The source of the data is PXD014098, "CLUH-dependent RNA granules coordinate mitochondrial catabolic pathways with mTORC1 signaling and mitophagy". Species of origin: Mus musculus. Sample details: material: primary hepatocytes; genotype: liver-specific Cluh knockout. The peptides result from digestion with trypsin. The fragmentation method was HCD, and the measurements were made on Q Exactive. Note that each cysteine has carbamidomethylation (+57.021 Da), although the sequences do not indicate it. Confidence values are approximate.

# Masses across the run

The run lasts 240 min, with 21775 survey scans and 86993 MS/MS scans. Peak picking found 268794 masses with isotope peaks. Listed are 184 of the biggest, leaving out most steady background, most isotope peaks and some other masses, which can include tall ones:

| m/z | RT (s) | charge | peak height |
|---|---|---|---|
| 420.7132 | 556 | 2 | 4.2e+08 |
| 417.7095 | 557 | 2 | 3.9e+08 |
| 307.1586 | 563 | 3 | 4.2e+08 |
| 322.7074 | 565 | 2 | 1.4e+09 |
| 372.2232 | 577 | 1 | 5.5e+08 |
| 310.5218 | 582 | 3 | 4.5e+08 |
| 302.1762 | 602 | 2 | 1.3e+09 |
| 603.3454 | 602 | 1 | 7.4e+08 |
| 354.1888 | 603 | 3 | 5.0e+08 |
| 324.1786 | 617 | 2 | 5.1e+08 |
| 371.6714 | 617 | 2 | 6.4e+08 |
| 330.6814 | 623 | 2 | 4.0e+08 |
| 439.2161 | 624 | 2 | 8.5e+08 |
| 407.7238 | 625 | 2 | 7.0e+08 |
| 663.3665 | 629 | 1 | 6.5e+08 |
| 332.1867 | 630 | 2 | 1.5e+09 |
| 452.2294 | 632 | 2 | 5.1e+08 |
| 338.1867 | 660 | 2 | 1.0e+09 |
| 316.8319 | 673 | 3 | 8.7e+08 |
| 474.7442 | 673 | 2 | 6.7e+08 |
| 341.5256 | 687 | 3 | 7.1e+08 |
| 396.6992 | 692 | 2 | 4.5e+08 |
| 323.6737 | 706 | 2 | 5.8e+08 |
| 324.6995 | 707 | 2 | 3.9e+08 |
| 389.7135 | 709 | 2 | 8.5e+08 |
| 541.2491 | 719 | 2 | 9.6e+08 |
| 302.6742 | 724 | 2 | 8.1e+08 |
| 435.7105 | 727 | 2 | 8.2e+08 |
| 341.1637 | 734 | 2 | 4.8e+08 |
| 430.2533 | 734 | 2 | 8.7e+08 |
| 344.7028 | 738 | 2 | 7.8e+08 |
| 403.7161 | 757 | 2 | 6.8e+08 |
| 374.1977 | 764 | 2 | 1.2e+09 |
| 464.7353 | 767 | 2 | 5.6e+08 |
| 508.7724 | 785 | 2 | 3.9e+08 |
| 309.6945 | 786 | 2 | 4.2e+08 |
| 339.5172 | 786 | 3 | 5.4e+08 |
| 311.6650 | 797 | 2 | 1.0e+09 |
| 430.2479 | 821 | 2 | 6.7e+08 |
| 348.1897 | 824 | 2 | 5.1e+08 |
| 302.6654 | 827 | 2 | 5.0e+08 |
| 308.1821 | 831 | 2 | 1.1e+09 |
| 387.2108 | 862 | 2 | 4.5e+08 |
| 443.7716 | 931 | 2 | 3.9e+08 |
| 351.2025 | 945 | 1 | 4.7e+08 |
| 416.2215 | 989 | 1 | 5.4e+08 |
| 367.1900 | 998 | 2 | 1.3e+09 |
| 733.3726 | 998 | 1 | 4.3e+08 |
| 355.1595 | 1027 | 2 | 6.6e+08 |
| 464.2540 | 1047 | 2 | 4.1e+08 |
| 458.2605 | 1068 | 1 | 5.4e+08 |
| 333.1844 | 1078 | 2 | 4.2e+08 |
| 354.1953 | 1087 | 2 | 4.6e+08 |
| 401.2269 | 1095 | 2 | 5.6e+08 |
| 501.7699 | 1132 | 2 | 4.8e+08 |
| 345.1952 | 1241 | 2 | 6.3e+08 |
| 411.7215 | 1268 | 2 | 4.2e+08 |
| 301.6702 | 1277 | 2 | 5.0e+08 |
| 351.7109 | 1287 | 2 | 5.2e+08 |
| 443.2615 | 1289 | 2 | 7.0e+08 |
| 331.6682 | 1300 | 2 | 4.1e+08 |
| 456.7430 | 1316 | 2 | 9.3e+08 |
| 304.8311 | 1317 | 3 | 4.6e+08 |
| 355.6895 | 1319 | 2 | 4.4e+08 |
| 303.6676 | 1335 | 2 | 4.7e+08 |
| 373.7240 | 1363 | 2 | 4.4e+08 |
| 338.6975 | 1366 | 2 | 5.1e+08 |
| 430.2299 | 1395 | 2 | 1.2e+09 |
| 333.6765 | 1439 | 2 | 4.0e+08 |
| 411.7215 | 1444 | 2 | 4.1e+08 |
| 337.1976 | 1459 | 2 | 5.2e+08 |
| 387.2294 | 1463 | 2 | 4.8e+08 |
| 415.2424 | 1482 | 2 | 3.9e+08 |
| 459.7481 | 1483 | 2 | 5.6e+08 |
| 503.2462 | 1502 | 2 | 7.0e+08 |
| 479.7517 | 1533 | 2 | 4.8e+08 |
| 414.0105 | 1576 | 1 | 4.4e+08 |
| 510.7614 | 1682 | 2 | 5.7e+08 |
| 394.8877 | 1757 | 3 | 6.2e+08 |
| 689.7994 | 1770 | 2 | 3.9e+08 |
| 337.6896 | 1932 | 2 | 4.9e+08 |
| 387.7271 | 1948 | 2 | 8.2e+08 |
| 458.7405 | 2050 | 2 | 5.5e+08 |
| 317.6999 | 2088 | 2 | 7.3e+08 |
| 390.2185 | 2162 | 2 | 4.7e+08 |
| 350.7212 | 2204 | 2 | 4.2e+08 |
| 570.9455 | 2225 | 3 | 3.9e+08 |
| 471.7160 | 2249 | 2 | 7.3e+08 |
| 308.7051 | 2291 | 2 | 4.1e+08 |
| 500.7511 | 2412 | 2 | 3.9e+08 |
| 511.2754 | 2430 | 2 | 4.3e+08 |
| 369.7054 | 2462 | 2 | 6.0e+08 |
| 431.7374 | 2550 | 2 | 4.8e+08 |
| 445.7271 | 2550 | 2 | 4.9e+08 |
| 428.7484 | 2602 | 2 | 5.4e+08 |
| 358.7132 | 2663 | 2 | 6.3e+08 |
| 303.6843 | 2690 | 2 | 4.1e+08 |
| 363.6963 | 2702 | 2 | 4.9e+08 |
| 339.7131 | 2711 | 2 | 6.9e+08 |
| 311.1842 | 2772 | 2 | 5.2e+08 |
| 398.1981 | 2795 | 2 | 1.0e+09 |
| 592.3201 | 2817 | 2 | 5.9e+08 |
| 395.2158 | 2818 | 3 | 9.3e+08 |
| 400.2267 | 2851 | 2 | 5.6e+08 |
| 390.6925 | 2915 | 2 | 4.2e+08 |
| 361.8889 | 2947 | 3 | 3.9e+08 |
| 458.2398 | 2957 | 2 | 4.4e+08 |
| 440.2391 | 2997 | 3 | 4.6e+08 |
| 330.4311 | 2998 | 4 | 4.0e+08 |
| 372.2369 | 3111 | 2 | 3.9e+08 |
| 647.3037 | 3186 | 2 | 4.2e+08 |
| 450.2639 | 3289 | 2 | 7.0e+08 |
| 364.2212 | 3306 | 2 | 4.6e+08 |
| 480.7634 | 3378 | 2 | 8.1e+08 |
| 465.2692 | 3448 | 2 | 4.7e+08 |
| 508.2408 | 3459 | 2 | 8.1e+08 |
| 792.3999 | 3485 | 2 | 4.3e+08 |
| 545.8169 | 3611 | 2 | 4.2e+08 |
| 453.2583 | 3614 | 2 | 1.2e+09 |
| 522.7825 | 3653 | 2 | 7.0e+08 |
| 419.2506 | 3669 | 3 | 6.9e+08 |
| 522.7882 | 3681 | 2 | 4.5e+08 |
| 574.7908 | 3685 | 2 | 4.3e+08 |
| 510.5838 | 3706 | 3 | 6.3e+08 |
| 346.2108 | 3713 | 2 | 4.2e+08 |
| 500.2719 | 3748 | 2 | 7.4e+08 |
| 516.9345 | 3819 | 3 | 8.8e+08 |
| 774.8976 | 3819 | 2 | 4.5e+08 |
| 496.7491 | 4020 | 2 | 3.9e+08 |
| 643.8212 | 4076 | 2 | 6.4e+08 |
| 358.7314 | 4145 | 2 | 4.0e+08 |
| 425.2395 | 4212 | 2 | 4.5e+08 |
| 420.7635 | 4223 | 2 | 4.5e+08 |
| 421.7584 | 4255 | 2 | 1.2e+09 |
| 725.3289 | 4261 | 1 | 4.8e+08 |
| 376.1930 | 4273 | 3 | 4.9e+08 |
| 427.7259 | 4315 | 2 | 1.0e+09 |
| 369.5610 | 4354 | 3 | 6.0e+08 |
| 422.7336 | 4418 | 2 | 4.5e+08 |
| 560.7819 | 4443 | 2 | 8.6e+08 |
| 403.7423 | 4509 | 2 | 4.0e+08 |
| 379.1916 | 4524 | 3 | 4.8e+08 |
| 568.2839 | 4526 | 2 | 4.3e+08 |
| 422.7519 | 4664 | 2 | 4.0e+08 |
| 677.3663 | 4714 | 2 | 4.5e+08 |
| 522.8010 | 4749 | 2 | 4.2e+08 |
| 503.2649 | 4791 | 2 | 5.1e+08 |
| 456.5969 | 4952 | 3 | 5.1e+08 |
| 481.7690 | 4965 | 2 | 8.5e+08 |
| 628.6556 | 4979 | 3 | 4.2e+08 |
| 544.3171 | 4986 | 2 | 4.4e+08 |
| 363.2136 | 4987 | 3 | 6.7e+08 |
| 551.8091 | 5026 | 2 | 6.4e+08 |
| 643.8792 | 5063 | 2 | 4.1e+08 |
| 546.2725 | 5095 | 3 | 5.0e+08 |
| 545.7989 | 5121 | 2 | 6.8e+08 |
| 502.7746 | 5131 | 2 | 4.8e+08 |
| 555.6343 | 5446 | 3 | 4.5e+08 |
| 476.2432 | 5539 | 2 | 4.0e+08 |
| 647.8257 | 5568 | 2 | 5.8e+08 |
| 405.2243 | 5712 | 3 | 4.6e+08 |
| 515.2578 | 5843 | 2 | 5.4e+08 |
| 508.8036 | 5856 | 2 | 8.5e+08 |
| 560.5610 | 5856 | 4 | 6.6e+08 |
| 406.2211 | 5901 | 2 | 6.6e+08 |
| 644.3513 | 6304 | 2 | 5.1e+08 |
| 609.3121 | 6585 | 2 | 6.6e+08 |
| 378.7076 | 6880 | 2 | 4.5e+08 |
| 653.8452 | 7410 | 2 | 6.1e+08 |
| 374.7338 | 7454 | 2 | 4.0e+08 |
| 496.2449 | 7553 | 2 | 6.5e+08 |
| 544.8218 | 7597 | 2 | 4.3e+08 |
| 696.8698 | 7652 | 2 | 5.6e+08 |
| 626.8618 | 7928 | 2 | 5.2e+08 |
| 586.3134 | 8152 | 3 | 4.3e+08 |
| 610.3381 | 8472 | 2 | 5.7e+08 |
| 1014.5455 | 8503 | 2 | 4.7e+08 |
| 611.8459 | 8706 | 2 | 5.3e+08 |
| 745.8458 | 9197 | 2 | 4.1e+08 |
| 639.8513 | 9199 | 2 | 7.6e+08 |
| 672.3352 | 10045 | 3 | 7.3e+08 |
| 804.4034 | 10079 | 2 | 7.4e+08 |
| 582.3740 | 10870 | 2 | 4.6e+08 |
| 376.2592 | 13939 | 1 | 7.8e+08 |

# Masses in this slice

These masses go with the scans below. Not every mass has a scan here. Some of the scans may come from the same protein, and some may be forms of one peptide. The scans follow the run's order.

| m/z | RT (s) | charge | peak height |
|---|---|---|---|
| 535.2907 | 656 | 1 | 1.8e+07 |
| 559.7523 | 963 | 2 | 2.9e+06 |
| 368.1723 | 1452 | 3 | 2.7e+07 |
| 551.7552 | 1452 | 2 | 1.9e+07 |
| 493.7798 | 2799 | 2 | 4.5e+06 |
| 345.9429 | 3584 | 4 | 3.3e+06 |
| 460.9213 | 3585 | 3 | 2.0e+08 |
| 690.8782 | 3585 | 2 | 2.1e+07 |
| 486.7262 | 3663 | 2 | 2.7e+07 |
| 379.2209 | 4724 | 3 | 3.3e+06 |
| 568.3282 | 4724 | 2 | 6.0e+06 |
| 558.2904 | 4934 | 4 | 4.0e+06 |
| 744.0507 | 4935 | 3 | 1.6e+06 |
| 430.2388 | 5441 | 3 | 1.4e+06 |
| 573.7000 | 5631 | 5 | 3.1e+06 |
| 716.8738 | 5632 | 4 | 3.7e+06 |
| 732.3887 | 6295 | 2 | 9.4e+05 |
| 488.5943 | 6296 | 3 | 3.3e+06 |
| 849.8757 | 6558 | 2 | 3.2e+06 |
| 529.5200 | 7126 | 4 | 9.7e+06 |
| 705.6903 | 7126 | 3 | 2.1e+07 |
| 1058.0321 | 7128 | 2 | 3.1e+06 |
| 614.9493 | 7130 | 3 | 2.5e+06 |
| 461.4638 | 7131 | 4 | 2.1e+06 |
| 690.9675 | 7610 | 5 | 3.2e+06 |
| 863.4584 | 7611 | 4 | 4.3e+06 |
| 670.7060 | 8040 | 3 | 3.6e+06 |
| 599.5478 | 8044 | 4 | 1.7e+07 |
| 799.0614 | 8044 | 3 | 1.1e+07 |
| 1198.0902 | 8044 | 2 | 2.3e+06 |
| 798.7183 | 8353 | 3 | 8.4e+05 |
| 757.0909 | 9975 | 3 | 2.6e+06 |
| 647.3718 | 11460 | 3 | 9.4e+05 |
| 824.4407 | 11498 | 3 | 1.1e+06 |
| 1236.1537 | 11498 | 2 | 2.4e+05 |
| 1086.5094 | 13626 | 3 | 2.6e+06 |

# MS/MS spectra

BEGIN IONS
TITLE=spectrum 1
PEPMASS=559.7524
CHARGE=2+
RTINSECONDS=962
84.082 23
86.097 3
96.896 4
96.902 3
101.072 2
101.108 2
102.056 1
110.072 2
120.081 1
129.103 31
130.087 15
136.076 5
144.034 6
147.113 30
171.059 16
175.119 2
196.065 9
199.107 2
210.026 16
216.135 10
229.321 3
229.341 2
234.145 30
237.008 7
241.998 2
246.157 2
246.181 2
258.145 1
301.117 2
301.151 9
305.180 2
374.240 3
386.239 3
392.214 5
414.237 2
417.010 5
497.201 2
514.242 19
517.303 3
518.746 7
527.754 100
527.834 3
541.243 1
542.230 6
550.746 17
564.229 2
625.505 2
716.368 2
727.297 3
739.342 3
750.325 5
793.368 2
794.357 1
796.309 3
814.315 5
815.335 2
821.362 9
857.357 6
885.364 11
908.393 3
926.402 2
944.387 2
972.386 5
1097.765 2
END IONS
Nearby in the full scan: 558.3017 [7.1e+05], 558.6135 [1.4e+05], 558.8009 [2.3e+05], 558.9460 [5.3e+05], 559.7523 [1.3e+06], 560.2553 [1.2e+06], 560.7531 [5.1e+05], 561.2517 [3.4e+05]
Explained peaks: imm. K-NH3 84.082, imm. K 101.108, imm. E 102.056, y1-H2O 129.103, y1-NH3 130.087, imm. Y 136.076, y1 147.113, y2-H2O 216.135, y2 234.145, y3 305.180, y4 392.214, precursor-CH4SO++ 527.754, precursor-H2O++ 550.746, b4 564.229, b5 727.297, b6-CH4SO 750.325, b6-H2O 796.309, b6 814.315, b7-CH4SO 821.362, b7 885.364, b8-CH4SO 908.393, b8 972.386
Call: M[+15.9949]REMYSASK, probability 55%; or MREM[+15.9949]YSASK, probability 45%
Too few site-determining ions to place the modification firmly.
From: Adenosylhomocysteinase (Ahcy, P50247)

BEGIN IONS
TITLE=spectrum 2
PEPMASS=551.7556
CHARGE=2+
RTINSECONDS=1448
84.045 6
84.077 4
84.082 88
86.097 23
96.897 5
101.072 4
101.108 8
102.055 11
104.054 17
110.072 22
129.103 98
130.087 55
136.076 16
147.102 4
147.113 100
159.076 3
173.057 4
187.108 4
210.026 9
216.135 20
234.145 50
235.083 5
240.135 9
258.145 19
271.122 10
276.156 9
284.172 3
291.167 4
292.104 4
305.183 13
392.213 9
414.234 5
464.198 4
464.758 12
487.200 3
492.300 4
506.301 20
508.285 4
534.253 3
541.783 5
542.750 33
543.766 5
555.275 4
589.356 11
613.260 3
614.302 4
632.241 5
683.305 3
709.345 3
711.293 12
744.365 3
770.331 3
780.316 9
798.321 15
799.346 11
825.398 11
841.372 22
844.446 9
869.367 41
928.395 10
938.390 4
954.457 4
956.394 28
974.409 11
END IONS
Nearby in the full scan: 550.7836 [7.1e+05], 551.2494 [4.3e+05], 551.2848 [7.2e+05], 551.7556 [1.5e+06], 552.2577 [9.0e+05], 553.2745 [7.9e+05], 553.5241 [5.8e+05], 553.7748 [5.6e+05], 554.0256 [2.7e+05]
Explained peaks: imm. E-H2O 84.045, imm. K-NH3 84.082, imm. K 101.108, imm. E 102.055, imm. M 104.054, y1-H2O 129.103, y1-NH3 130.087, imm. Y 136.076, y1 147.113, int. SA 159.076, y2-H2O 216.135, y2 234.145, b2-NH3 271.122, y3 305.183, y4 392.213, precursor-H2O++ 542.750, y5 555.275, b5 711.293, a6 770.331, b6-H2O 780.316, b6 798.321, a7 841.372, b7 869.367, a8 928.395, b8-H2O 938.390, b8 956.394
Call: MREMYSASK, probability 99%
From: Adenosylhomocysteinase (Ahcy, P50247)

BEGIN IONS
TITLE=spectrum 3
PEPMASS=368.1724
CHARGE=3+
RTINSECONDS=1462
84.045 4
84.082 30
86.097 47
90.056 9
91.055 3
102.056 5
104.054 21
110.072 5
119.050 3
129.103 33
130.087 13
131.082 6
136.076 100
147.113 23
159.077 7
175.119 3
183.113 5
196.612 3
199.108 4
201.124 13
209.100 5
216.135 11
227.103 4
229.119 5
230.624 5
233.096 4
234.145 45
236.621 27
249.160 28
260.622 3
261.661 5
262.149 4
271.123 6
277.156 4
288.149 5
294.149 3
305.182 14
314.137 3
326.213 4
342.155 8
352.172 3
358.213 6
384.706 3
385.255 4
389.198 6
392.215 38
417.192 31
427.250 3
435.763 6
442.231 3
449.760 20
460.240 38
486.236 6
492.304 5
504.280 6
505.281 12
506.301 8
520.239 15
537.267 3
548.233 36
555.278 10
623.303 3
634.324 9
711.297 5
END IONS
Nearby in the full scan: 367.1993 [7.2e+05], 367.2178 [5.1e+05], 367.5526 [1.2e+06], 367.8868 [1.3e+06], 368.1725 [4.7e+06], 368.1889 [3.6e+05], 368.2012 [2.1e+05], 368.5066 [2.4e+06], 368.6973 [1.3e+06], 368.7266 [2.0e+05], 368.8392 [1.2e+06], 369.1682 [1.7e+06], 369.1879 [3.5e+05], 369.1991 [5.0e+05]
Same neutral mass as scan 2, at another charge and at about the same time. Shared peaks include that scan's b5, y1, y2, y3, y4 and y5.
Explained peaks: imm. E-H2O 84.045, imm. K-NH3 84.082, imm. E 102.056, imm. M 104.054, y1-H2O 129.103, y1-NH3 130.087, int. SA-CO 131.082, imm. Y 136.076, y1 147.113, int. SA 159.077, y4++ 196.612, b3++ 209.100, y2-H2O 216.135, y2 234.145, b2-NH3 271.123, b2 288.149, y3 305.182, a3 389.198, y4 392.215, b3 417.192, y8++ 486.236, a4 520.239, y5-H2O 537.267, b4 548.233, y5 555.278, b5 711.297
Call: MREMYSASK, probability 99%
From: Adenosylhomocysteinase (Ahcy, P50247)

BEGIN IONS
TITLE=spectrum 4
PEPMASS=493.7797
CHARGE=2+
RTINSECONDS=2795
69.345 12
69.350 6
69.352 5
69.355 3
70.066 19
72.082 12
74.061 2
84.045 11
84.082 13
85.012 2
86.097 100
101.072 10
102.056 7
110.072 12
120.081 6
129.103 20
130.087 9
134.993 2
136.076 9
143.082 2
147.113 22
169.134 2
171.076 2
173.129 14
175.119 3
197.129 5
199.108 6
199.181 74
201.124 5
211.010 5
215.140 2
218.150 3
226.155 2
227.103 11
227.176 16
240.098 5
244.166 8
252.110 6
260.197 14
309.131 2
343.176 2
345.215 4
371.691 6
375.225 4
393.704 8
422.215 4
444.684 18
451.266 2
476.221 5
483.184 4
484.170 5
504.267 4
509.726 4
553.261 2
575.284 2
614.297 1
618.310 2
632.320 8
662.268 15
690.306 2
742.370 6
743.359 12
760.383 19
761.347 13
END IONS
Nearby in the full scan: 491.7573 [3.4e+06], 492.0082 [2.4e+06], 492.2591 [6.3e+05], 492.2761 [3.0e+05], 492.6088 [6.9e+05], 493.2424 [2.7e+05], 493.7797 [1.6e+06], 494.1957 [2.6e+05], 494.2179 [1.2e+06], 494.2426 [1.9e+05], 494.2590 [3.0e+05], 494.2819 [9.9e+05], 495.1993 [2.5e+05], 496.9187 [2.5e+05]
Explained peaks: imm. E-H2O 84.045, imm. K-NH3 84.082, imm. L/I 86.097, imm. Q 101.072, imm. E 102.056, y1-H2O 129.103, y1-NH3 130.087, y1 147.113, a2 199.181, b2 227.176, y2 260.197, y6-H2O++ 371.691, y3 375.225, y4 504.267, y5 632.320, y6-H2O 742.370, y6-NH3 743.359, y6 760.383
Call: LIQQEDIK, probability 99%
From: L-2-hydroxyglutarate dehydrogenase, mitochondrial (L2hgdh, Q91YP0)

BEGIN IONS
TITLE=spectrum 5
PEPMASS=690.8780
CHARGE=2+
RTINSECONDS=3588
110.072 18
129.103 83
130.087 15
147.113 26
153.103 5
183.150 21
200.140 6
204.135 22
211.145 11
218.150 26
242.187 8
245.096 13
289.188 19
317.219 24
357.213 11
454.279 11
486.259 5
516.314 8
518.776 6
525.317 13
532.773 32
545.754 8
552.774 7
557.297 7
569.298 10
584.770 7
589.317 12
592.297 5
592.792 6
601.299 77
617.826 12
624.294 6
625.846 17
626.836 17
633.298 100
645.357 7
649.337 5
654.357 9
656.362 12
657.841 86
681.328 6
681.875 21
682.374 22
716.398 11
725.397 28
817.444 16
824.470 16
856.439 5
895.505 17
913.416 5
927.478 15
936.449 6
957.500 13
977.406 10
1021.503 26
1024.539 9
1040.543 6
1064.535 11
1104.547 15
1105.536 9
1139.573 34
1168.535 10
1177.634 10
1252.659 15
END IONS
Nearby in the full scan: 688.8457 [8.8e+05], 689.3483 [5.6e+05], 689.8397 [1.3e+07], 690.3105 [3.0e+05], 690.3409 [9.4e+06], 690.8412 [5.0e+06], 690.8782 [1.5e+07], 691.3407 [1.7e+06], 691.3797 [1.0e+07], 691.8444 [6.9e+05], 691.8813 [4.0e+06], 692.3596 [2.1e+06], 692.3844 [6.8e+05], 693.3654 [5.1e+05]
Explained peaks: imm. H 110.072, y1-H2O 129.103, y1-NH3 130.087, y1 147.113, y2 204.135, b2 242.187, y3 317.219, b3 357.213, y4 454.279, b4 486.259, y5 525.317, b10++ 532.773, b5 557.297, b11++ 589.317, b12++ 617.826, y12++ 626.836, y6 654.357, b6 656.362, precursor-H2O++ 681.875, precursor-NH3++ 682.374, y7 725.397, y8 824.470, b8 856.439, y9 895.505, b9 927.478, y10 1024.539, b10 1064.535, y11 1139.573, b11 1177.634, y12 1252.659
Call: KLDEAVAEAHLGK, probability 99%
From: Adenosylhomocysteinase (Ahcy, P50247)

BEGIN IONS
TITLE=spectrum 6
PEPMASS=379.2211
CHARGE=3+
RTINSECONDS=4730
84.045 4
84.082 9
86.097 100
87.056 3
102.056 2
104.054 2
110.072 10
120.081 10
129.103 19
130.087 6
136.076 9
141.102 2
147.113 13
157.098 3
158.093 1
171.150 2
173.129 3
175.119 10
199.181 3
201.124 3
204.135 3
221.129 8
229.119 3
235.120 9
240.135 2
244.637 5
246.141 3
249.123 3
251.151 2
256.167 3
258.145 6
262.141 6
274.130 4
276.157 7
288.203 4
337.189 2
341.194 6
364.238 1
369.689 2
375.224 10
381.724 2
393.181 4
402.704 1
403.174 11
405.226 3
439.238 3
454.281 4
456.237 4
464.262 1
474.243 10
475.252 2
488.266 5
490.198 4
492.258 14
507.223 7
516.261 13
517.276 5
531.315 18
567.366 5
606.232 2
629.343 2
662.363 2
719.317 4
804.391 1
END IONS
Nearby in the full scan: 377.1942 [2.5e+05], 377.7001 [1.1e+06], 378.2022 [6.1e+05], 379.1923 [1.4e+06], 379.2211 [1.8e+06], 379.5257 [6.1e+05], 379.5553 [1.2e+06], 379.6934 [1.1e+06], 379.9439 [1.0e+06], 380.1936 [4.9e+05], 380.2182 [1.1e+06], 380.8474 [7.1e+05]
Explained peaks: imm. E-H2O 84.045, imm. K-NH3 84.082, imm. L/I 86.097, imm. E 102.056, imm. H 110.072, y1-H2O 129.103, y1-NH3 130.087, y1 147.113, int. GV 157.098, int. LS-CO 173.129, int. LS 201.124, int. VE 229.119, b2 235.120, int. GVV 256.167, y2-H2O 258.145, b3-H2O 274.130, y2 276.157, y3 375.224, b4 405.226, a5 464.262, b5-H2O 474.243, b5 492.258, y5 531.315, b7 662.363
Call: HPGLSIGVVEK, probability 99%
From: L-2-hydroxyglutarate dehydrogenase, mitochondrial (L2hgdh, Q91YP0)

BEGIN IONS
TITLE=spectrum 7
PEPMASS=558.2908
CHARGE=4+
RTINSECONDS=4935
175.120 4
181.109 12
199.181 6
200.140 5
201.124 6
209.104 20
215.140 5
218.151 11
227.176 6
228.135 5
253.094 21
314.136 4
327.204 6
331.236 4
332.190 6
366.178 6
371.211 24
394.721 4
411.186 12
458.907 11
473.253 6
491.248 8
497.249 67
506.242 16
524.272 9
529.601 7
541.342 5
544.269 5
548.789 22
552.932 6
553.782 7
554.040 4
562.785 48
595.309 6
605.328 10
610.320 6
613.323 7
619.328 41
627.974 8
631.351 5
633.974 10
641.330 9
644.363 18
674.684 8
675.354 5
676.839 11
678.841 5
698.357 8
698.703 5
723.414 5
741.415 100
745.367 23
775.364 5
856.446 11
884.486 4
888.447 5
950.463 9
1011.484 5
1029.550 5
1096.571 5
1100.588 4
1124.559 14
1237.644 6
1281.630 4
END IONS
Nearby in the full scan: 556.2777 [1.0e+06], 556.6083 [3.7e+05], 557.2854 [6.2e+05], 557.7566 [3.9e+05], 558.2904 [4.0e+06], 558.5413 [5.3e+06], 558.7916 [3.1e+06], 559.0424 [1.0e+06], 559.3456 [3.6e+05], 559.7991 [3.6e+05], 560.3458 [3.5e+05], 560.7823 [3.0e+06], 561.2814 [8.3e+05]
Explained peaks: a2 181.109, int. LL-CO 199.181, y2-H2O 200.140, y2-NH3 201.124, b2 209.104, y2 218.151, int. LL 227.176, int. GGL 228.135, int. HD 253.094, int. PSE 314.136, y3 331.236, int. LHD 366.178, y7++ 371.211, int. PPSE 411.186, b13+++ 458.907, y9++ 497.249, b10++ 506.242, int. PPSEI 524.272, b15+++ 529.601, precursor-H2O++++ 553.782, precursor-NH3++++ 554.040, b11++ 562.785, int. PPSEIA 595.309, b12-H2O++ 610.320, b12++ 619.328, b18+++ 633.974, y6 644.363, y19+++ 674.684, b13-H2O++ 678.841, y20+++ 698.357, y7-H2O 723.414, y7 741.415, b14++ 745.367, y8 856.446, b18++ 950.463, b10 1011.484, a11 1096.571, b11 1124.559, b12 1237.644
Call: HATWRGTSGGLLHDPPSEIAK, probability 99%
From: Divergent protein kinase domain 2A (Dipk2a, Q3USZ8)

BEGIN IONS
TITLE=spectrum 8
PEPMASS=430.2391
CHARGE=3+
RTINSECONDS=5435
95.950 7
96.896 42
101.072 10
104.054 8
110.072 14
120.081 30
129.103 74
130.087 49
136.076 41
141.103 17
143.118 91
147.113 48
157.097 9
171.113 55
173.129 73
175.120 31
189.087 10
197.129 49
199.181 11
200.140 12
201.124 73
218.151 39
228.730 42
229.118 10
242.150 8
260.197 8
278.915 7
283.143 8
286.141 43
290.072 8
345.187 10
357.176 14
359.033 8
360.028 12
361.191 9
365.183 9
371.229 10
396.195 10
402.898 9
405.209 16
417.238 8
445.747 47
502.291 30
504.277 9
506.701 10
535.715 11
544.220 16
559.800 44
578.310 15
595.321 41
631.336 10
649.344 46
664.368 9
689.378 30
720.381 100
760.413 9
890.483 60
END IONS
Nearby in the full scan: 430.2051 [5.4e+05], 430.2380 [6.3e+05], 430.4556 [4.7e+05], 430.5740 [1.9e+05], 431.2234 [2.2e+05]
Explained peaks: y1-H2O 129.103, y1-NH3 130.087, a2 143.118, y1 147.113, b2 171.113, int. DI-CO 201.124, int. DI 229.118, int. GLA 242.150, b3 286.141, int. ADIG 357.176, y7++ 417.238, y8++ 445.747, y9++ 502.291, y10++ 559.800, y4 578.310, y11++ 595.321, y5 649.344, y6 720.381, y8 890.483
Call: VADIGLAAW[+31.9898]GRK, probability 85%; or something unlisted, probability 15%
From: Adenosylhomocysteinase (Ahcy, P50247)

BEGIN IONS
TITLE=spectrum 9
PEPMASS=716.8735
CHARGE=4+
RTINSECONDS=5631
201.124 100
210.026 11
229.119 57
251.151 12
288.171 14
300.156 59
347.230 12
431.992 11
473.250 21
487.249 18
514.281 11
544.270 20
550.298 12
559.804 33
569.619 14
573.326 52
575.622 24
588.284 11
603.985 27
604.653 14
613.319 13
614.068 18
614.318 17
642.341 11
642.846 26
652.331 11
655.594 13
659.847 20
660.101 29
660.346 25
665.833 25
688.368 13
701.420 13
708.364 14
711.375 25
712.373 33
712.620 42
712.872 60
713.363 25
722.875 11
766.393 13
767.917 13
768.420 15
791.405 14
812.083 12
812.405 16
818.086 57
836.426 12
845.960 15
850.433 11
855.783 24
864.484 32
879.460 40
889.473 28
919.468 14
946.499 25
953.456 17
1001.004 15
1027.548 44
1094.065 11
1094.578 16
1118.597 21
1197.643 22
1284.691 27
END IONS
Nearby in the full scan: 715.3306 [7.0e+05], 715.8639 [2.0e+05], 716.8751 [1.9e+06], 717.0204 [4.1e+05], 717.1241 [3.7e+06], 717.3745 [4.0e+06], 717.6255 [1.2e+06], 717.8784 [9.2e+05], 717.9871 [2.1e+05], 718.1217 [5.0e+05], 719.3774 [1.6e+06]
Explained peaks: a2 201.124, b2 229.119, int. LH 251.151, b3 300.156, y3 347.230, b9++ 487.249, y8++ 514.281, b10++ 544.270, b5 550.298, y5 573.326, b17+++ 575.622, b18+++ 613.319, y11++ 642.846, y24++++ 659.847, y24++++ iso1 660.101, b6-H2O 660.346, b13++ 665.833, y6 701.420, y12++ 711.375, precursor-H2O++++ 712.373, precursor-NH3++++ 712.620, precursor-NH3++++ iso1 712.872, b14-H2O++ 713.363, y13++ 767.917, y13++ iso1 768.420, y22+++ 818.086, b8 836.426, y15++ 845.960, y23+++ 855.783, y7 864.484, y24+++ 879.460, y16++ 889.473, b18++ 919.468, y17++ 946.499, b19++ 1001.004, y8 1027.548, y20++ 1094.065, y10 1197.643, y11 1284.691
Call: DLALHQTGHNSGVIHSGIYYKPESLK, probability 99%
From: L-2-hydroxyglutarate dehydrogenase, mitochondrial (L2hgdh, Q91YP0)

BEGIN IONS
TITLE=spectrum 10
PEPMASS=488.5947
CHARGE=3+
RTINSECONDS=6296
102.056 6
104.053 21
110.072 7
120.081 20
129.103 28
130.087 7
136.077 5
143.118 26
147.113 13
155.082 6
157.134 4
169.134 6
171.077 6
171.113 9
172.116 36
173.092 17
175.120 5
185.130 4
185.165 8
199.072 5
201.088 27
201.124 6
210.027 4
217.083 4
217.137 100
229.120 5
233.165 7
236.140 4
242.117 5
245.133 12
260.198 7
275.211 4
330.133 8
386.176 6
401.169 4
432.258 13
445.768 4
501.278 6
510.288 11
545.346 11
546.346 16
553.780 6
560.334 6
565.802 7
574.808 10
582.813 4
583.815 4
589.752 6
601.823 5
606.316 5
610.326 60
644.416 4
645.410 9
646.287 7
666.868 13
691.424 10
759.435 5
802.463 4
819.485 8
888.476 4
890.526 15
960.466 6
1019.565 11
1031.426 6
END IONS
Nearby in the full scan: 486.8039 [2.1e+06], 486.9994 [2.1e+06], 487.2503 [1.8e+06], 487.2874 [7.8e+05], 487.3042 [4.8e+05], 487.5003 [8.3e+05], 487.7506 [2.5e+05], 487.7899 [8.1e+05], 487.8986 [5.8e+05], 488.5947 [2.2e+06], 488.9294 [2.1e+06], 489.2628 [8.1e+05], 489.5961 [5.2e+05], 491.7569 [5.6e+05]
Explained peaks: imm. E 102.056, imm. M 104.053, imm. F 120.081, int. IA-CO 157.134, int. AE-CO 173.092, int. IA 185.130, int. AE 201.088, a2 217.137, b2 245.133, y2 260.198, int. AEE 330.133, int. AEEA 401.169, y7++ 445.768, y8-H2O++ 501.278, y8++ 510.288, y4-NH3 546.346, int. QRFK 560.334, y9-H2O++ 565.802, y9++ 574.808, y10++ 610.326, y11++ 666.868, y5 691.424, y6-NH3 802.463, y6 819.485, y7 890.526, y8 1019.565
Call: MIAEEAQQRFKL, probability 99%
From: L-2-hydroxyglutarate dehydrogenase, mitochondrial (L2hgdh, Q91YP0)

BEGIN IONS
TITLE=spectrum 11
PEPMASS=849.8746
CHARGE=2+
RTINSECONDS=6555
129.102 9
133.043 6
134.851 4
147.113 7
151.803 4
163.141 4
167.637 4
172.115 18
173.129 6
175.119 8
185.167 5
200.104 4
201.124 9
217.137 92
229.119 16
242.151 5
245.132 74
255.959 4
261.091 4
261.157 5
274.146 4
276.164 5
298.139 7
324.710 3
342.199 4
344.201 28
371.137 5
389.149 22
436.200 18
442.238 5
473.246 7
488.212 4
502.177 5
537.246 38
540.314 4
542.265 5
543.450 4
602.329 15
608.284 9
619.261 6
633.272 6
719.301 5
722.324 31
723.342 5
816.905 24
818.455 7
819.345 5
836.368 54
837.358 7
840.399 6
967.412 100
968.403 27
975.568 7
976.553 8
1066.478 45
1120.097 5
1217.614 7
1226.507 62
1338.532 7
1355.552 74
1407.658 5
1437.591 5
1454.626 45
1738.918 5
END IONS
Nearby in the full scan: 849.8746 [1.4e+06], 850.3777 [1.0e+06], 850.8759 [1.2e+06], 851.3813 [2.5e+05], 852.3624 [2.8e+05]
Explained peaks: imm. C(cam) 133.043, y1 175.119, int. VE-CO 201.124, a2 217.137, int. VE 229.119, b2 245.132, y2 276.164, b3 344.201, int. VEC-H2O 371.137, int. VEC 389.149, y3 436.200, b4 473.246, y4 537.246, y5 608.284, b5 633.272, y12-NH3++ 719.301, y6 722.324, y7-NH3 819.345, y7 836.368, y8 967.412, y9 1066.478, y10 1226.507, y11-NH3 1338.532, y11 1355.552, y12-NH3 1437.591, y12 1454.626
Call: MIVECVMNNATCTR, probability 99%
From: Fatty acid-binding protein 5 (Fabp5, Q05816)

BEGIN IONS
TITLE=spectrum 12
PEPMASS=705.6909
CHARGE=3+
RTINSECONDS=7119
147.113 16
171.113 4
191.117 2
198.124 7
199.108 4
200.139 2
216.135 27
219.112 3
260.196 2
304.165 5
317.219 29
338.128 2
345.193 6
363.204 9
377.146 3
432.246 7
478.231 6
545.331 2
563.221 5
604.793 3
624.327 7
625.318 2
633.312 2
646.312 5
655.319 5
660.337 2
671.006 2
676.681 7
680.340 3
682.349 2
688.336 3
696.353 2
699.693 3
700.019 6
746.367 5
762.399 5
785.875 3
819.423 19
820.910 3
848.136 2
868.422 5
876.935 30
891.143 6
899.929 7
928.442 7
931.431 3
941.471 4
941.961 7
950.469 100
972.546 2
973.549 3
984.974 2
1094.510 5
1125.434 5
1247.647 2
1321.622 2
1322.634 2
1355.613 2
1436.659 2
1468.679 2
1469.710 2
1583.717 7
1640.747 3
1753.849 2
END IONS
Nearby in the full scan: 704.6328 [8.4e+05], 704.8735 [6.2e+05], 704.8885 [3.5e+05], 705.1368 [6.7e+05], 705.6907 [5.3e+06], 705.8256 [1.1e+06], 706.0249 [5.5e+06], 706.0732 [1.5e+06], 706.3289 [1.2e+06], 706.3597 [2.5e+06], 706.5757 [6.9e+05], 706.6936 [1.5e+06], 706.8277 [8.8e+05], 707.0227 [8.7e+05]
Explained peaks: y1 147.113, int. GI 171.113, b2-H2O 198.124, b2-NH3 199.108, b2 216.135, y2 260.196, y3 317.219, b3-H2O 345.193, b3 363.204, int. FDN 377.146, y4 432.246, b4 478.231, y5 545.331, y11++ 624.327, y17+++ 676.681, b6-NH3 688.336, precursor-H2O+++ 699.693, precursor-NH3+++ 700.019, y13++ 762.399, b13++ 785.875, y14++ 819.423, b7 868.422, y15++ 876.935, b15++ 899.929, b16++ 928.442, y16-H2O++ 941.471, y16-NH3++ 941.961, y16++ 950.469, b17++ 984.974, y11 1247.647
Call: SKFDNLYGCRESLIDGIK, probability 99%
From: Adenosylhomocysteinase (Ahcy, P50247)

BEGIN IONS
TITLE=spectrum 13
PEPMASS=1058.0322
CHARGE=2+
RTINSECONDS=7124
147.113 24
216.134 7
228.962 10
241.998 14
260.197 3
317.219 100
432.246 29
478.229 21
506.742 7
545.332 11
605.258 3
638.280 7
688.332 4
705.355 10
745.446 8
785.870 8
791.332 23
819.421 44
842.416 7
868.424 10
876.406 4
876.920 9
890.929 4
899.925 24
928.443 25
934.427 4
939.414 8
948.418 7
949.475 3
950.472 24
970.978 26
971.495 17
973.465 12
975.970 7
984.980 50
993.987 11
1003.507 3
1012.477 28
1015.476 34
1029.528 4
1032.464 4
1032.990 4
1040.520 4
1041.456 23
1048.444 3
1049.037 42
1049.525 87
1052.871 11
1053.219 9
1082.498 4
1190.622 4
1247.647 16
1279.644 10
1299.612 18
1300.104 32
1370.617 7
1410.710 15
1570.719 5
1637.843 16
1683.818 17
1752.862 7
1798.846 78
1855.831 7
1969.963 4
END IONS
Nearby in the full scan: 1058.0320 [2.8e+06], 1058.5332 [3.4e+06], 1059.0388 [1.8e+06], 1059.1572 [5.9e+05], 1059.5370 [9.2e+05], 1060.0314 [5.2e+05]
The same neutral mass as scan 12, at another charge and at about the same time. Shared peaks include that scan's y1, y2, y3, y4, y5, y11, y14++ and y16++.
Explained peaks: y1 147.113, b2 216.134, y2 260.197, y3 317.219, y4 432.246, b4 478.229, y5 545.332, b6-NH3 688.332, b6 705.355, y7 745.446, b13++ 785.870, y14++ 819.421, b14++ 842.416, b7 868.424, b15-H2O++ 890.929, b15++ 899.925, b16++ 928.443, y16++ 950.472, b17-H2O++ 975.970, b17++ 984.980, precursor-H2O++ 1049.037, precursor-NH3++ 1049.525, y10 1190.622, y11 1247.647, b11 1370.617, y12 1410.710, b13 1570.719, y14 1637.843, b14 1683.818, y15 1752.862, b15 1798.846
Call: SKFDNLYGCRESLIDGIK, probability 98%
From: Adenosylhomocysteinase (Ahcy, P50247)

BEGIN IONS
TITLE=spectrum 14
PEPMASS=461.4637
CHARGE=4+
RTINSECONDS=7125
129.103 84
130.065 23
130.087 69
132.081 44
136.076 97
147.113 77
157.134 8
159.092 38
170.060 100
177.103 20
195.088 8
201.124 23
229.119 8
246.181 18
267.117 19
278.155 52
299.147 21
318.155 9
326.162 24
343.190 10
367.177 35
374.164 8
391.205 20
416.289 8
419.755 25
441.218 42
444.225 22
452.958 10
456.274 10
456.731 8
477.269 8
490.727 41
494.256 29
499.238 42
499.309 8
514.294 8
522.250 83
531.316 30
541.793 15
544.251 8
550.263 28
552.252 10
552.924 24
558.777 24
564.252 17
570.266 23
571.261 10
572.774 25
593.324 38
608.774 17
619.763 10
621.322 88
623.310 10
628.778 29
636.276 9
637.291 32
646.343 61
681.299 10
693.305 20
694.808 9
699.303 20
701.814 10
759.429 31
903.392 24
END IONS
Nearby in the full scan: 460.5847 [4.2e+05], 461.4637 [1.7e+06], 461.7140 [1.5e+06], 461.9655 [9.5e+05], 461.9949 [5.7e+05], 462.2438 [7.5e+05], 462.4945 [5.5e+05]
Explained peaks: y1-H2O 129.103, y1-NH3 130.087, imm. Y 136.076, y1 147.113, imm. W 159.092, int. HG 195.088, y2 278.155, b2-NH3 326.162, b2 343.190, y3 441.218, b3 456.274, b8-NH3++ 490.727, b8++ 499.238, y4-H2O 552.252, y13+++ 552.924, y9++ 564.252, y4 570.266, b9++ 572.774, y10-H2O++ 619.763, y10++ 628.778, b10++ 637.291, y5-H2O 681.299, b11-NH3++ 693.305, y5 699.303, b11++ 701.814, y7 903.392
Call: WRLMESHGFEEYMK, probability 99%
From: Fatty acid-binding protein 5 (Fabp5, Q05816)

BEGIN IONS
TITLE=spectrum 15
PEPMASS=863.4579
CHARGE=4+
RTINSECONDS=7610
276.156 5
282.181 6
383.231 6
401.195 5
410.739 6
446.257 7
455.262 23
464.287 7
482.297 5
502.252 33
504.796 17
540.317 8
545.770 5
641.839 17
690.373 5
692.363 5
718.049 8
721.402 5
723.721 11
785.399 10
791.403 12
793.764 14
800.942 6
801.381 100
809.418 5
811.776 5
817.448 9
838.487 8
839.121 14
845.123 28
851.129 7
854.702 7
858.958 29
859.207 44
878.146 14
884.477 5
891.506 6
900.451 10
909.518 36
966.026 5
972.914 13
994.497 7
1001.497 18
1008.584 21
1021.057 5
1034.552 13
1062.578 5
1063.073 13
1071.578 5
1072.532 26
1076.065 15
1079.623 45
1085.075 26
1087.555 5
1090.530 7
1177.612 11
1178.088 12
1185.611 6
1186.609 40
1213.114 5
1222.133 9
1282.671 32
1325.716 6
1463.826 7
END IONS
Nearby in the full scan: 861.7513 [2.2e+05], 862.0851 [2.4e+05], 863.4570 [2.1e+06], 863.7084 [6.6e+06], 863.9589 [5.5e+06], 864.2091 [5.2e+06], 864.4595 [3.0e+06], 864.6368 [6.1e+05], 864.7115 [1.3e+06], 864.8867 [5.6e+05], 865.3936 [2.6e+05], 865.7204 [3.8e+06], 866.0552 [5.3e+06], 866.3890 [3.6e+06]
Explained peaks: y2 276.156, int. PIA 282.181, int. TPIA 383.231, b8-H2O++ 410.739, b9-H2O++ 446.257, b9++ 455.262, int. PIATV 482.297, b10++ 504.796, b11++ 540.317, b7-H2O 721.402, b22+++ 723.721, b24+++ 793.764, b16++ 800.942, b25+++ 817.448, b8 838.487, b26+++ 851.129, precursor-NH3++++ 858.958, precursor-NH3++++ iso1 859.207, b9-H2O 891.506, b9 909.518, b20++ 966.026, b10 1008.584, b21++ 1034.552, b22-H2O++ 1076.065, b11 1079.623, b22++ 1085.075, y24-NH3++ 1213.114, b27++ 1325.716, b15 1463.826
Call: EPVRVSAVAVAPTSVHSSVGHTPIATVPAMPQEK via the M+1 peak, probability 90%
From: Ribosome-binding protein 1 (Rrbp1, Q99PL5)

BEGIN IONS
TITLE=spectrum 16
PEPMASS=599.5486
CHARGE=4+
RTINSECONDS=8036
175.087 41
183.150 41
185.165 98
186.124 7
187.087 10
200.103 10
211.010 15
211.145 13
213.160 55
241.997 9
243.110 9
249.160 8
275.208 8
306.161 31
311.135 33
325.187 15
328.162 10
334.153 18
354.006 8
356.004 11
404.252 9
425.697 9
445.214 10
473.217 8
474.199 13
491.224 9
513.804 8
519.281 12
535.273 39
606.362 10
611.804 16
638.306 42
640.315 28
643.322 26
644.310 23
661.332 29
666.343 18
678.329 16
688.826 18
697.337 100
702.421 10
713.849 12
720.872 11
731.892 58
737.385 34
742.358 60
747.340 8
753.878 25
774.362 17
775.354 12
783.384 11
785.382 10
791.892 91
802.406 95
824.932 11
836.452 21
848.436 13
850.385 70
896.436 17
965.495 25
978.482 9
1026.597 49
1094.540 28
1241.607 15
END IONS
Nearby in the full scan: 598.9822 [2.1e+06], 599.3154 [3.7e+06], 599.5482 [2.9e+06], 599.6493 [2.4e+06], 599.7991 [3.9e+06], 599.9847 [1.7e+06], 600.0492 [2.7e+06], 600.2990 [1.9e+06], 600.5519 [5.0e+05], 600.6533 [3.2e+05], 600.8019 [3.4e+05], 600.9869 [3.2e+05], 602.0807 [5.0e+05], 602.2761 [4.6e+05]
Explained peaks: int. PI-CO 183.150, b2 200.103, int. PI 211.145, b3-NH3 311.135, int. PIN 325.187, b3 328.162, y6++ 425.697, b4-H2O 473.217, b4-NH3 474.199, b4 491.224, y13+++ 535.273, y9++ 611.804, y4 638.306, y10++ 640.315, b6-H2O 643.322, b6-NH3 644.310, b6 661.332, y11-NH3++ 688.826, y11++ 697.337, y12++ 753.878, b7-H2O 774.362, y13++ 802.406, y6 850.385, y15++ 896.436, y7 978.482
Call: QAQYLGMPINGPFKPDHYRY, probability 99%
From: Adenosylhomocysteinase (Ahcy, P50247)
Probably mixed in: VLVGANFEEVAFDEKK [z=3] - b2 213.160, y2 275.208, y3 404.252, y4 519.281, y5 666.343, y6 737.385, y7 836.452, y8 965.495, y9 1094.540, y10 1241.607

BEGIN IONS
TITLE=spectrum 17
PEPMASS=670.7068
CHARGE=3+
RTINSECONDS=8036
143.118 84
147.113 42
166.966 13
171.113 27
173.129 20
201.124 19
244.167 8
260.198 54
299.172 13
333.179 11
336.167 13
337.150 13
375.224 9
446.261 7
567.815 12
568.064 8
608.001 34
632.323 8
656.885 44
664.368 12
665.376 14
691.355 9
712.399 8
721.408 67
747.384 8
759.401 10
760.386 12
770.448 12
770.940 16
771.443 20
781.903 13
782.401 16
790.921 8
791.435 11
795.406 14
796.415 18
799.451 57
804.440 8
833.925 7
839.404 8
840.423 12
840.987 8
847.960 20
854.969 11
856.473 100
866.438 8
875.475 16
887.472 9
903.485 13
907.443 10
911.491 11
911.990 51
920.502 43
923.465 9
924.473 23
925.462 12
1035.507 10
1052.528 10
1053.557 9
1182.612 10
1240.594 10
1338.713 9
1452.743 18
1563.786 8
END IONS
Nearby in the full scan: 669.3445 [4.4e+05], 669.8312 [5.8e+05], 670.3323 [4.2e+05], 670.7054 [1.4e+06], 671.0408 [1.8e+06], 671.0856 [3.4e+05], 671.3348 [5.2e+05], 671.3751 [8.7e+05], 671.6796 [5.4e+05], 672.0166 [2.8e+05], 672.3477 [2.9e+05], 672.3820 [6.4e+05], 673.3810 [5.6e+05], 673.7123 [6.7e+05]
Relative to scan 4, the neutral mass is about 1023.55 Da heavier. The peaks in common include that scan's y1, y2, y3, y5 and y6.
Explained peaks: a2 143.118, y1 147.113, b2 171.113, y2 260.198, b3 299.172, y3 375.224, y5 632.323, y11++ 656.885, y12-H2O++ 712.399, y12++ 721.408, y6 760.386, y13++ 770.940, y13++ iso1 771.443, y14++ 799.451, y15-NH3++ 847.960, y15++ 856.473, y16-H2O++ 911.491, y16-NH3++ 911.990, y16++ 920.502
Call: GLQNGVEGLRLIQQEDIK, probability 99%
From: L-2-hydroxyglutarate dehydrogenase, mitochondrial (L2hgdh, Q91YP0)
Probably mixed in: VGMQQMFALGEK [z=2] - y3 333.179, y4 446.261, y6 664.368, y7 795.406, y8 923.465

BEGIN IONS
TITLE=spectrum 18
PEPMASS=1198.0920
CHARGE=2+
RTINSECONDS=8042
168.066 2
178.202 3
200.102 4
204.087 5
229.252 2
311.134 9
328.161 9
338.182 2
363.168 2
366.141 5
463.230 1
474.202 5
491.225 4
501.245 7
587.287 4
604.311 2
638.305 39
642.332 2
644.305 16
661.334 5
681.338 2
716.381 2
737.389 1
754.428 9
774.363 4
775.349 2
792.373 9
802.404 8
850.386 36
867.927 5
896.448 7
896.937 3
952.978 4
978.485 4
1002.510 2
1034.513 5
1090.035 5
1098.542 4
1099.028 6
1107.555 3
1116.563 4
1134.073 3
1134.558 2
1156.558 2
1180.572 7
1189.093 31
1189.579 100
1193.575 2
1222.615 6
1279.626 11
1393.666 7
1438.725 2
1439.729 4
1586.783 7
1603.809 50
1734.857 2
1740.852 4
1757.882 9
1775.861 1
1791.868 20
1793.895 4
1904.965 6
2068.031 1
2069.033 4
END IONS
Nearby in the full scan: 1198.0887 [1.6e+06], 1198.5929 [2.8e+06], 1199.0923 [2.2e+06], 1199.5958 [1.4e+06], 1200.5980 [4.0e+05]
Same neutral mass as scan 16, at another charge and at about the same time. The peaks in common include that scan's b3, b4, b6, y4, y6, y7, y13++ and y15++.
Explained peaks: b2 200.102, b3-NH3 311.134, b3 328.161, y2 338.182, int. AQY 363.168, a4 463.230, b4-NH3 474.202, b4 491.225, y3 501.245, b5-NH3 587.287, b5 604.311, y4 638.305, b6-NH3 644.305, b6 661.334, b7-H2O 774.363, b7-NH3 775.349, b7 792.373, y13++ 802.404, y6 850.386, y14++ 867.927, y15++ 896.448, y16++ 952.978, y7 978.485, b9 1002.510, y17++ 1034.513, y18-NH3++ 1090.035, y18++ 1098.542, b19-NH3++ 1099.028, b19++ 1107.555, b10 1116.563, y19++ 1134.073, b11-NH3 1156.558, precursor-H2O++ 1189.093, precursor-NH3++ 1189.579, y9 1222.615, y10 1279.626, y11 1393.666, y13-NH3 1586.783, y13 1603.809, y14 1734.857, b16-NH3 1740.852, b16 1757.882, y15 1791.868, y16 1904.965, y17 2068.031
Call: QAQYLGMPINGPFKPDHYRY, probability 99%
From: Adenosylhomocysteinase (Ahcy, P50247)

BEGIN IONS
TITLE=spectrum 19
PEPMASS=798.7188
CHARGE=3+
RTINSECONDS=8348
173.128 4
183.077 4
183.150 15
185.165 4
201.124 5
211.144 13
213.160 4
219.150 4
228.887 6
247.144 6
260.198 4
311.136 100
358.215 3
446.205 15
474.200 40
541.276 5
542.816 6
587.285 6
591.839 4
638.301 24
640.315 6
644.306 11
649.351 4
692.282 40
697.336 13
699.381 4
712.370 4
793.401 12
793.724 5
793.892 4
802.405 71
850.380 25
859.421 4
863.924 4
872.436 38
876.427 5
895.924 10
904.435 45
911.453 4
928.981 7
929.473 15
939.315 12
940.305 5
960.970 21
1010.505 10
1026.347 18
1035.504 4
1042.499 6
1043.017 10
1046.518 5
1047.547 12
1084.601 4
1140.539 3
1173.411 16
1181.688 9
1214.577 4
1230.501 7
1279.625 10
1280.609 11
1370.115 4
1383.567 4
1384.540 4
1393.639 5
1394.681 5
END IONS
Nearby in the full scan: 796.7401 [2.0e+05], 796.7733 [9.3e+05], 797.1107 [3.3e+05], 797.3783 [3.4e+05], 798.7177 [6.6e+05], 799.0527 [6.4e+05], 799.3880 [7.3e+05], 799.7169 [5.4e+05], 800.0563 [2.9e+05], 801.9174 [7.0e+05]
Compared with scan 16, this peptide measures about 1.03 Da lighter. The peaks in common include that scan's y4, y6, y10++, y11++ and y13++.
Explained peaks: b2 183.077, int. PI-CO 183.150, int. PI 211.144, b3 311.136, a4 446.205, b4 474.200, b5 587.285, y4 638.301, y10++ 640.315, b6 644.306, y11++ 697.336, y13-H2O++ 793.401, y13-NH3++ 793.892, y13++ 802.405, y6 850.380, y15-CH4SO++ 872.436, y15-NH3++ 895.924, y15++ 904.435, y16-CH4SO++ 928.981, y16++ 960.970, y17-CH4SO++ 1010.505, y17++ 1042.499, y10 1279.625
Call: [-17.0265]-QAQYLGM[+15.9949]PINGPFKPDHYRY, probability 99%
From: Adenosylhomocysteinase (Ahcy, P50247)

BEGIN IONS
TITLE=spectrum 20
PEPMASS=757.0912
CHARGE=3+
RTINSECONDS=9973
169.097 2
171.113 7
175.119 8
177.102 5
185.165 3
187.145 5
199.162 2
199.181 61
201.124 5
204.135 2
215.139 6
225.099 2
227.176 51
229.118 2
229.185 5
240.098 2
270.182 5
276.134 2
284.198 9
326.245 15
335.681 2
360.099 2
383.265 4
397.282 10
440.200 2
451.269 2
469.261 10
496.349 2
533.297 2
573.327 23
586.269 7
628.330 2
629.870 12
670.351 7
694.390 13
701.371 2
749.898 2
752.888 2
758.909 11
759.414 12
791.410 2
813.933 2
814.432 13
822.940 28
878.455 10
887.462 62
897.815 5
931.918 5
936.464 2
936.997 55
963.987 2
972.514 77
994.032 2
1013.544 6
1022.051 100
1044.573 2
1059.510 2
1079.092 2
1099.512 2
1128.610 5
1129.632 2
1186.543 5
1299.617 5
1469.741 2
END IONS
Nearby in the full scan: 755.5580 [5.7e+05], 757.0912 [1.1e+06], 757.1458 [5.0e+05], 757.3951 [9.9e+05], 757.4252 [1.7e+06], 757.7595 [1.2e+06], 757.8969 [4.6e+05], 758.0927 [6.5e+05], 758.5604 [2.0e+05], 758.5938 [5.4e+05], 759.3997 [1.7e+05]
Explained peaks: int. VA 171.113, y1 175.119, a2 199.181, int. VE-CO 201.124, b2 227.176, int. VE 229.118, int. VAV 270.182, int. IVA 284.198, b3 326.245, int. IVAV 383.265, b4 397.282, b5 496.349, y9++ 573.327, y10++ 629.870, y11++ 694.390, y12++ 758.909, y12++ iso1 759.414, y13-H2O++ 813.933, y13-NH3++ 814.432, y13++ 822.940, y14-H2O++ 878.455, y14++ 887.462, y15++ 936.997, y16++ 972.514, y17-NH3++ 1013.544, y17++ 1022.051, y9-NH3 1128.610
Call: LIVAVEQEEIPRLQALYER, probability 99%
From: L-2-hydroxyglutarate dehydrogenase, mitochondrial (L2hgdh, Q91YP0)

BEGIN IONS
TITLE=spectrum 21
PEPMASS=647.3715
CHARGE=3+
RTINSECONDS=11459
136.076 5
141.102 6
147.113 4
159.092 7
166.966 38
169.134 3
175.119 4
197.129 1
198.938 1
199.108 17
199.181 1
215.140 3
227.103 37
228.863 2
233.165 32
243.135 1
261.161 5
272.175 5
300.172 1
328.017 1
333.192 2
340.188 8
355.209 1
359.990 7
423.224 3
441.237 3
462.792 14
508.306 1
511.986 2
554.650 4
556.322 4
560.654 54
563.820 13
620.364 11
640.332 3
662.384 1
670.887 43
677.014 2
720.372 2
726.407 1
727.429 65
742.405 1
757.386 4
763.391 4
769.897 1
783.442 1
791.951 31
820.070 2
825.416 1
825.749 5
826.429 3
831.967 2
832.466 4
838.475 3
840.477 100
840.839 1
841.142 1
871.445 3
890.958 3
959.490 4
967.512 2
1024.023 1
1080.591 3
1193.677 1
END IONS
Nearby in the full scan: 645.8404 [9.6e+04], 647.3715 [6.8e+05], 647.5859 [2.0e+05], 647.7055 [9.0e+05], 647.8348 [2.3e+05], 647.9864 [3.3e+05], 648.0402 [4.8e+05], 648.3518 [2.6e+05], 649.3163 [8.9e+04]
Explained peaks: y1 175.119, int. IT-H2O 197.129, int. PE-CO 199.108, int. IT 215.140, int. PE 227.103, a2 233.165, int. EI 243.135, b2 261.161, int. IPE 340.188, int. PEIT 441.237, y9++ 462.792, y6 556.322, y16+++ 560.654, y11++ 563.820, y12++ 620.364, y13++ 670.887, y14++ 727.429, y15-NH3++ 783.442, y15++ 791.951, y16-NH3++ 831.967, y16++ 840.477
Call: FIPEITISDVLRGPAGVR, probability 99%
From: L-2-hydroxyglutarate dehydrogenase, mitochondrial (L2hgdh, Q91YP0)

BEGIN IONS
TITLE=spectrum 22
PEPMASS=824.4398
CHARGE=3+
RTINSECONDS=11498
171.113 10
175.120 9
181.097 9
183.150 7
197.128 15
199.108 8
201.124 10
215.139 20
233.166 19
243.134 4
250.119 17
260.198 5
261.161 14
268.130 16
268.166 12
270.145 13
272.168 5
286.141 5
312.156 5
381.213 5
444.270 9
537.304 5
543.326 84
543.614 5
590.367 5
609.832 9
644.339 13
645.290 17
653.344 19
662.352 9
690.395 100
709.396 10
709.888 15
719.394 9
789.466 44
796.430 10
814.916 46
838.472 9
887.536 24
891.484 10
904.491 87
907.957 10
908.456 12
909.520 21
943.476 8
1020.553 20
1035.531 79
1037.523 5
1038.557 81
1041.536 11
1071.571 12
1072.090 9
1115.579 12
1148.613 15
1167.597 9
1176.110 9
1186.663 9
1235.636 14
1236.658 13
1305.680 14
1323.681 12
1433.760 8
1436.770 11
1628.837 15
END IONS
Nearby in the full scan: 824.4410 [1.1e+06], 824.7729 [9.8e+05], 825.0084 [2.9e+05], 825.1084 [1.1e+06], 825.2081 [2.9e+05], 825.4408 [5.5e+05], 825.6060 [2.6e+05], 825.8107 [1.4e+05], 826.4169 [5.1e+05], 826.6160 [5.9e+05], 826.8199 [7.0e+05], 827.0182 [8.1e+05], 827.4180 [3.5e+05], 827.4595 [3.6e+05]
Explained peaks: int. VA 171.113, y1 175.120, int. PT-H2O 181.097, int. PT 199.108, int. LS 201.124, a2 215.139, b2 243.134, int. PTS-H2O 268.130, y5++ 272.168, int. PTS 286.141, b3-H2O 312.156, y5 543.326, b12-H2O++ 609.832, int. PTSLMD 645.290, b13-H2O++ 653.344, b13++ 662.352, y6 690.395, b14-H2O++ 709.888, y7 789.466, b8 838.472, y8 904.491, y17-NH3++ 907.957, y17-NH3++ iso1 908.456, b9 909.520, b10-H2O 1020.553, y9 1035.531, b10 1038.557, y20++ 1071.571, y10 1148.613, y11 1235.636, b12 1236.658, b13-H2O 1305.680, b13 1323.681, y13 1433.760, b14 1436.770
Call: ELSPGRVVAEPTSLMDVFPTVAR, probability 99%
From: Steryl-sulfatase (Sts, P50427)

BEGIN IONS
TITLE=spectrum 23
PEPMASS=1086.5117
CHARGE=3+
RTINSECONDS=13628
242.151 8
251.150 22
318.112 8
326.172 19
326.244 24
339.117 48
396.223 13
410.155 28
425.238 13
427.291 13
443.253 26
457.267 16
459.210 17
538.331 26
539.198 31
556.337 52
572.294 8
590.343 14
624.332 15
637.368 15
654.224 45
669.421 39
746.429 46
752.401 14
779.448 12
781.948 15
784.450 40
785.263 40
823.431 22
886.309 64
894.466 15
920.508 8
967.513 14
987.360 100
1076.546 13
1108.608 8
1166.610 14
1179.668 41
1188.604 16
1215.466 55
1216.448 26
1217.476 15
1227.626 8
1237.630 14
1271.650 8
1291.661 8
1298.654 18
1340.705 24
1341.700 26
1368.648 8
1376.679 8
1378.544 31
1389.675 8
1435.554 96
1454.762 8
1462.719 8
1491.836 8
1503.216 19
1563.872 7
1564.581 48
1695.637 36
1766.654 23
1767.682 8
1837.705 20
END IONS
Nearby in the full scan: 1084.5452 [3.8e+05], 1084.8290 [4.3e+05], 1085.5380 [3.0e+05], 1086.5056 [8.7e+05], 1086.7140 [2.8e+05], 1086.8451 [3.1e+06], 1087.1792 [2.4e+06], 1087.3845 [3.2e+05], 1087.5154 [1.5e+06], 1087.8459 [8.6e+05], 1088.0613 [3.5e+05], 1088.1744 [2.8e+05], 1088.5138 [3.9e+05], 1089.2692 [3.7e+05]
Explained peaks: int. IDP 326.172, b3 326.244, int. PINA 396.223, b4 427.291, int. IITE 457.267, int. TEID 459.210, b5-H2O 538.331, b5 556.337, int. PINALQ 637.368, b6 669.421, b7 784.450, b10 1108.608, b11 1179.668, b14 1491.836, y14 1695.637, y16 1837.705
Call: VIITEIDPINALQAAM[+15.9949]EGYEVTTM[+15.9949]DEACK, probability 90%
From: Adenosylhomocysteinase (Ahcy, P50247)

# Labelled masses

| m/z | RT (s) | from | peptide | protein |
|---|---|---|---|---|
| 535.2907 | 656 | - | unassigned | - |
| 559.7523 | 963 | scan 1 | M[+15.9949]REMYSASK (site uncertain) | Ahcy |
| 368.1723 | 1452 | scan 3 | MREMYSASK | Ahcy |
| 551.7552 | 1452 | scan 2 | MREMYSASK | Ahcy |
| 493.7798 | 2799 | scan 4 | LIQQEDIK | L2hgdh |
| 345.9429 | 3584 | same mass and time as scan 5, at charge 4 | KLDEAVAEAHLGK | Ahcy |
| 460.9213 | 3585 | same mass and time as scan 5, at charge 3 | KLDEAVAEAHLGK | Ahcy |
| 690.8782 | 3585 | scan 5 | KLDEAVAEAHLGK | Ahcy |
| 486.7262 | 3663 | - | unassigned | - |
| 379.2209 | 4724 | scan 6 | HPGLSIGVVEK | L2hgdh |
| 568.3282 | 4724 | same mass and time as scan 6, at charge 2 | HPGLSIGVVEK | L2hgdh |
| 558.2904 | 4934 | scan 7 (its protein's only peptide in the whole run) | HATWRGTSGGLLHDPPSEIAK | Dipk2a (rests on one peptide) |
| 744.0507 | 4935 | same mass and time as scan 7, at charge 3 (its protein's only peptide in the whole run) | HATWRGTSGGLLHDPPSEIAK | Dipk2a (rests on one peptide) |
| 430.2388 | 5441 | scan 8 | VADIGLAAW[+31.9898]GRK | Ahcy |
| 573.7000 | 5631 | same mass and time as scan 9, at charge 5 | DLALHQTGHNSGVIHSGIYYKPESLK | L2hgdh |
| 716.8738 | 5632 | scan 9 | DLALHQTGHNSGVIHSGIYYKPESLK | L2hgdh |
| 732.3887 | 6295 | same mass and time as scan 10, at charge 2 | MIAEEAQQRFKL | L2hgdh |
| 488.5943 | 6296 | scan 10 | MIAEEAQQRFKL | L2hgdh |
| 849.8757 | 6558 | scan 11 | MIVECVMNNATCTR | Fabp5 |
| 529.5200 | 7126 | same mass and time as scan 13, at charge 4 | SKFDNLYGCRESLIDGIK | Ahcy |
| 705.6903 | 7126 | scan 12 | SKFDNLYGCRESLIDGIK | Ahcy |
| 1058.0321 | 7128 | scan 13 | SKFDNLYGCRESLIDGIK | Ahcy |
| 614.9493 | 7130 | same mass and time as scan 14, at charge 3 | WRLMESHGFEEYMK | Fabp5 |
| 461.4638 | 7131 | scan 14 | WRLMESHGFEEYMK | Fabp5 |
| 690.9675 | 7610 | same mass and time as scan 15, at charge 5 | EPVRVSAVAVAPTSVHSSVGHTPIATVPAMPQEK via the M+1 peak | Rrbp1 |
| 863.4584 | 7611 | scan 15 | EPVRVSAVAVAPTSVHSSVGHTPIATVPAMPQEK via the M+1 peak | Rrbp1 |
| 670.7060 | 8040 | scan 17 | GLQNGVEGLRLIQQEDIK | L2hgdh |
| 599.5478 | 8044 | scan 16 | QAQYLGMPINGPFKPDHYRY | Ahcy |
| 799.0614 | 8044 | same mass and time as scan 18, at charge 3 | QAQYLGMPINGPFKPDHYRY | Ahcy |
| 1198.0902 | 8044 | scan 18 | QAQYLGMPINGPFKPDHYRY | Ahcy |
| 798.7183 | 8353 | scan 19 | [-17.0265]-QAQYLGM[+15.9949]PINGPFKPDHYRY | Ahcy |
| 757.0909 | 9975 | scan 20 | LIVAVEQEEIPRLQALYER | L2hgdh |
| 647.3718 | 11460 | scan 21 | FIPEITISDVLRGPAGVR | L2hgdh |
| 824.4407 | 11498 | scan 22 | ELSPGRVVAEPTSLMDVFPTVAR | Sts |
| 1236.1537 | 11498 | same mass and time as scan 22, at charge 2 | ELSPGRVVAEPTSLMDVFPTVAR | Sts |
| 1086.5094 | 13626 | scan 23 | VIITEIDPINALQAAM[+15.9949]EGYEVTTM[+15.9949]DEACK | Ahcy |

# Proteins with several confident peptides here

- Scans 1, 2, 3, 5, 8, 12, 13, 16, 18, 19 and 23: 6 peptides of Adenosylhomocysteinase (Ahcy, P50247). These scans cover residues 9-20, 35-43, 187-204, 239-267, 389-401 and 413-432 of its 432 residues.
- Scans 4, 6, 9, 10, 17, 20 and 21: 7 peptides of L-2-hydroxyglutarate dehydrogenase, mitochondrial (L2hgdh, Q91YP0). These scans cover residues 72-82, 85-110, 138-174, 389-406 and 453-464 of its 464 residues.
- Scans 11 and 14: 2 peptides of Fatty acid-binding protein 5 (Fabp5, Q05816). These scans cover residues 11-24 and 116-129 of its 135 residues.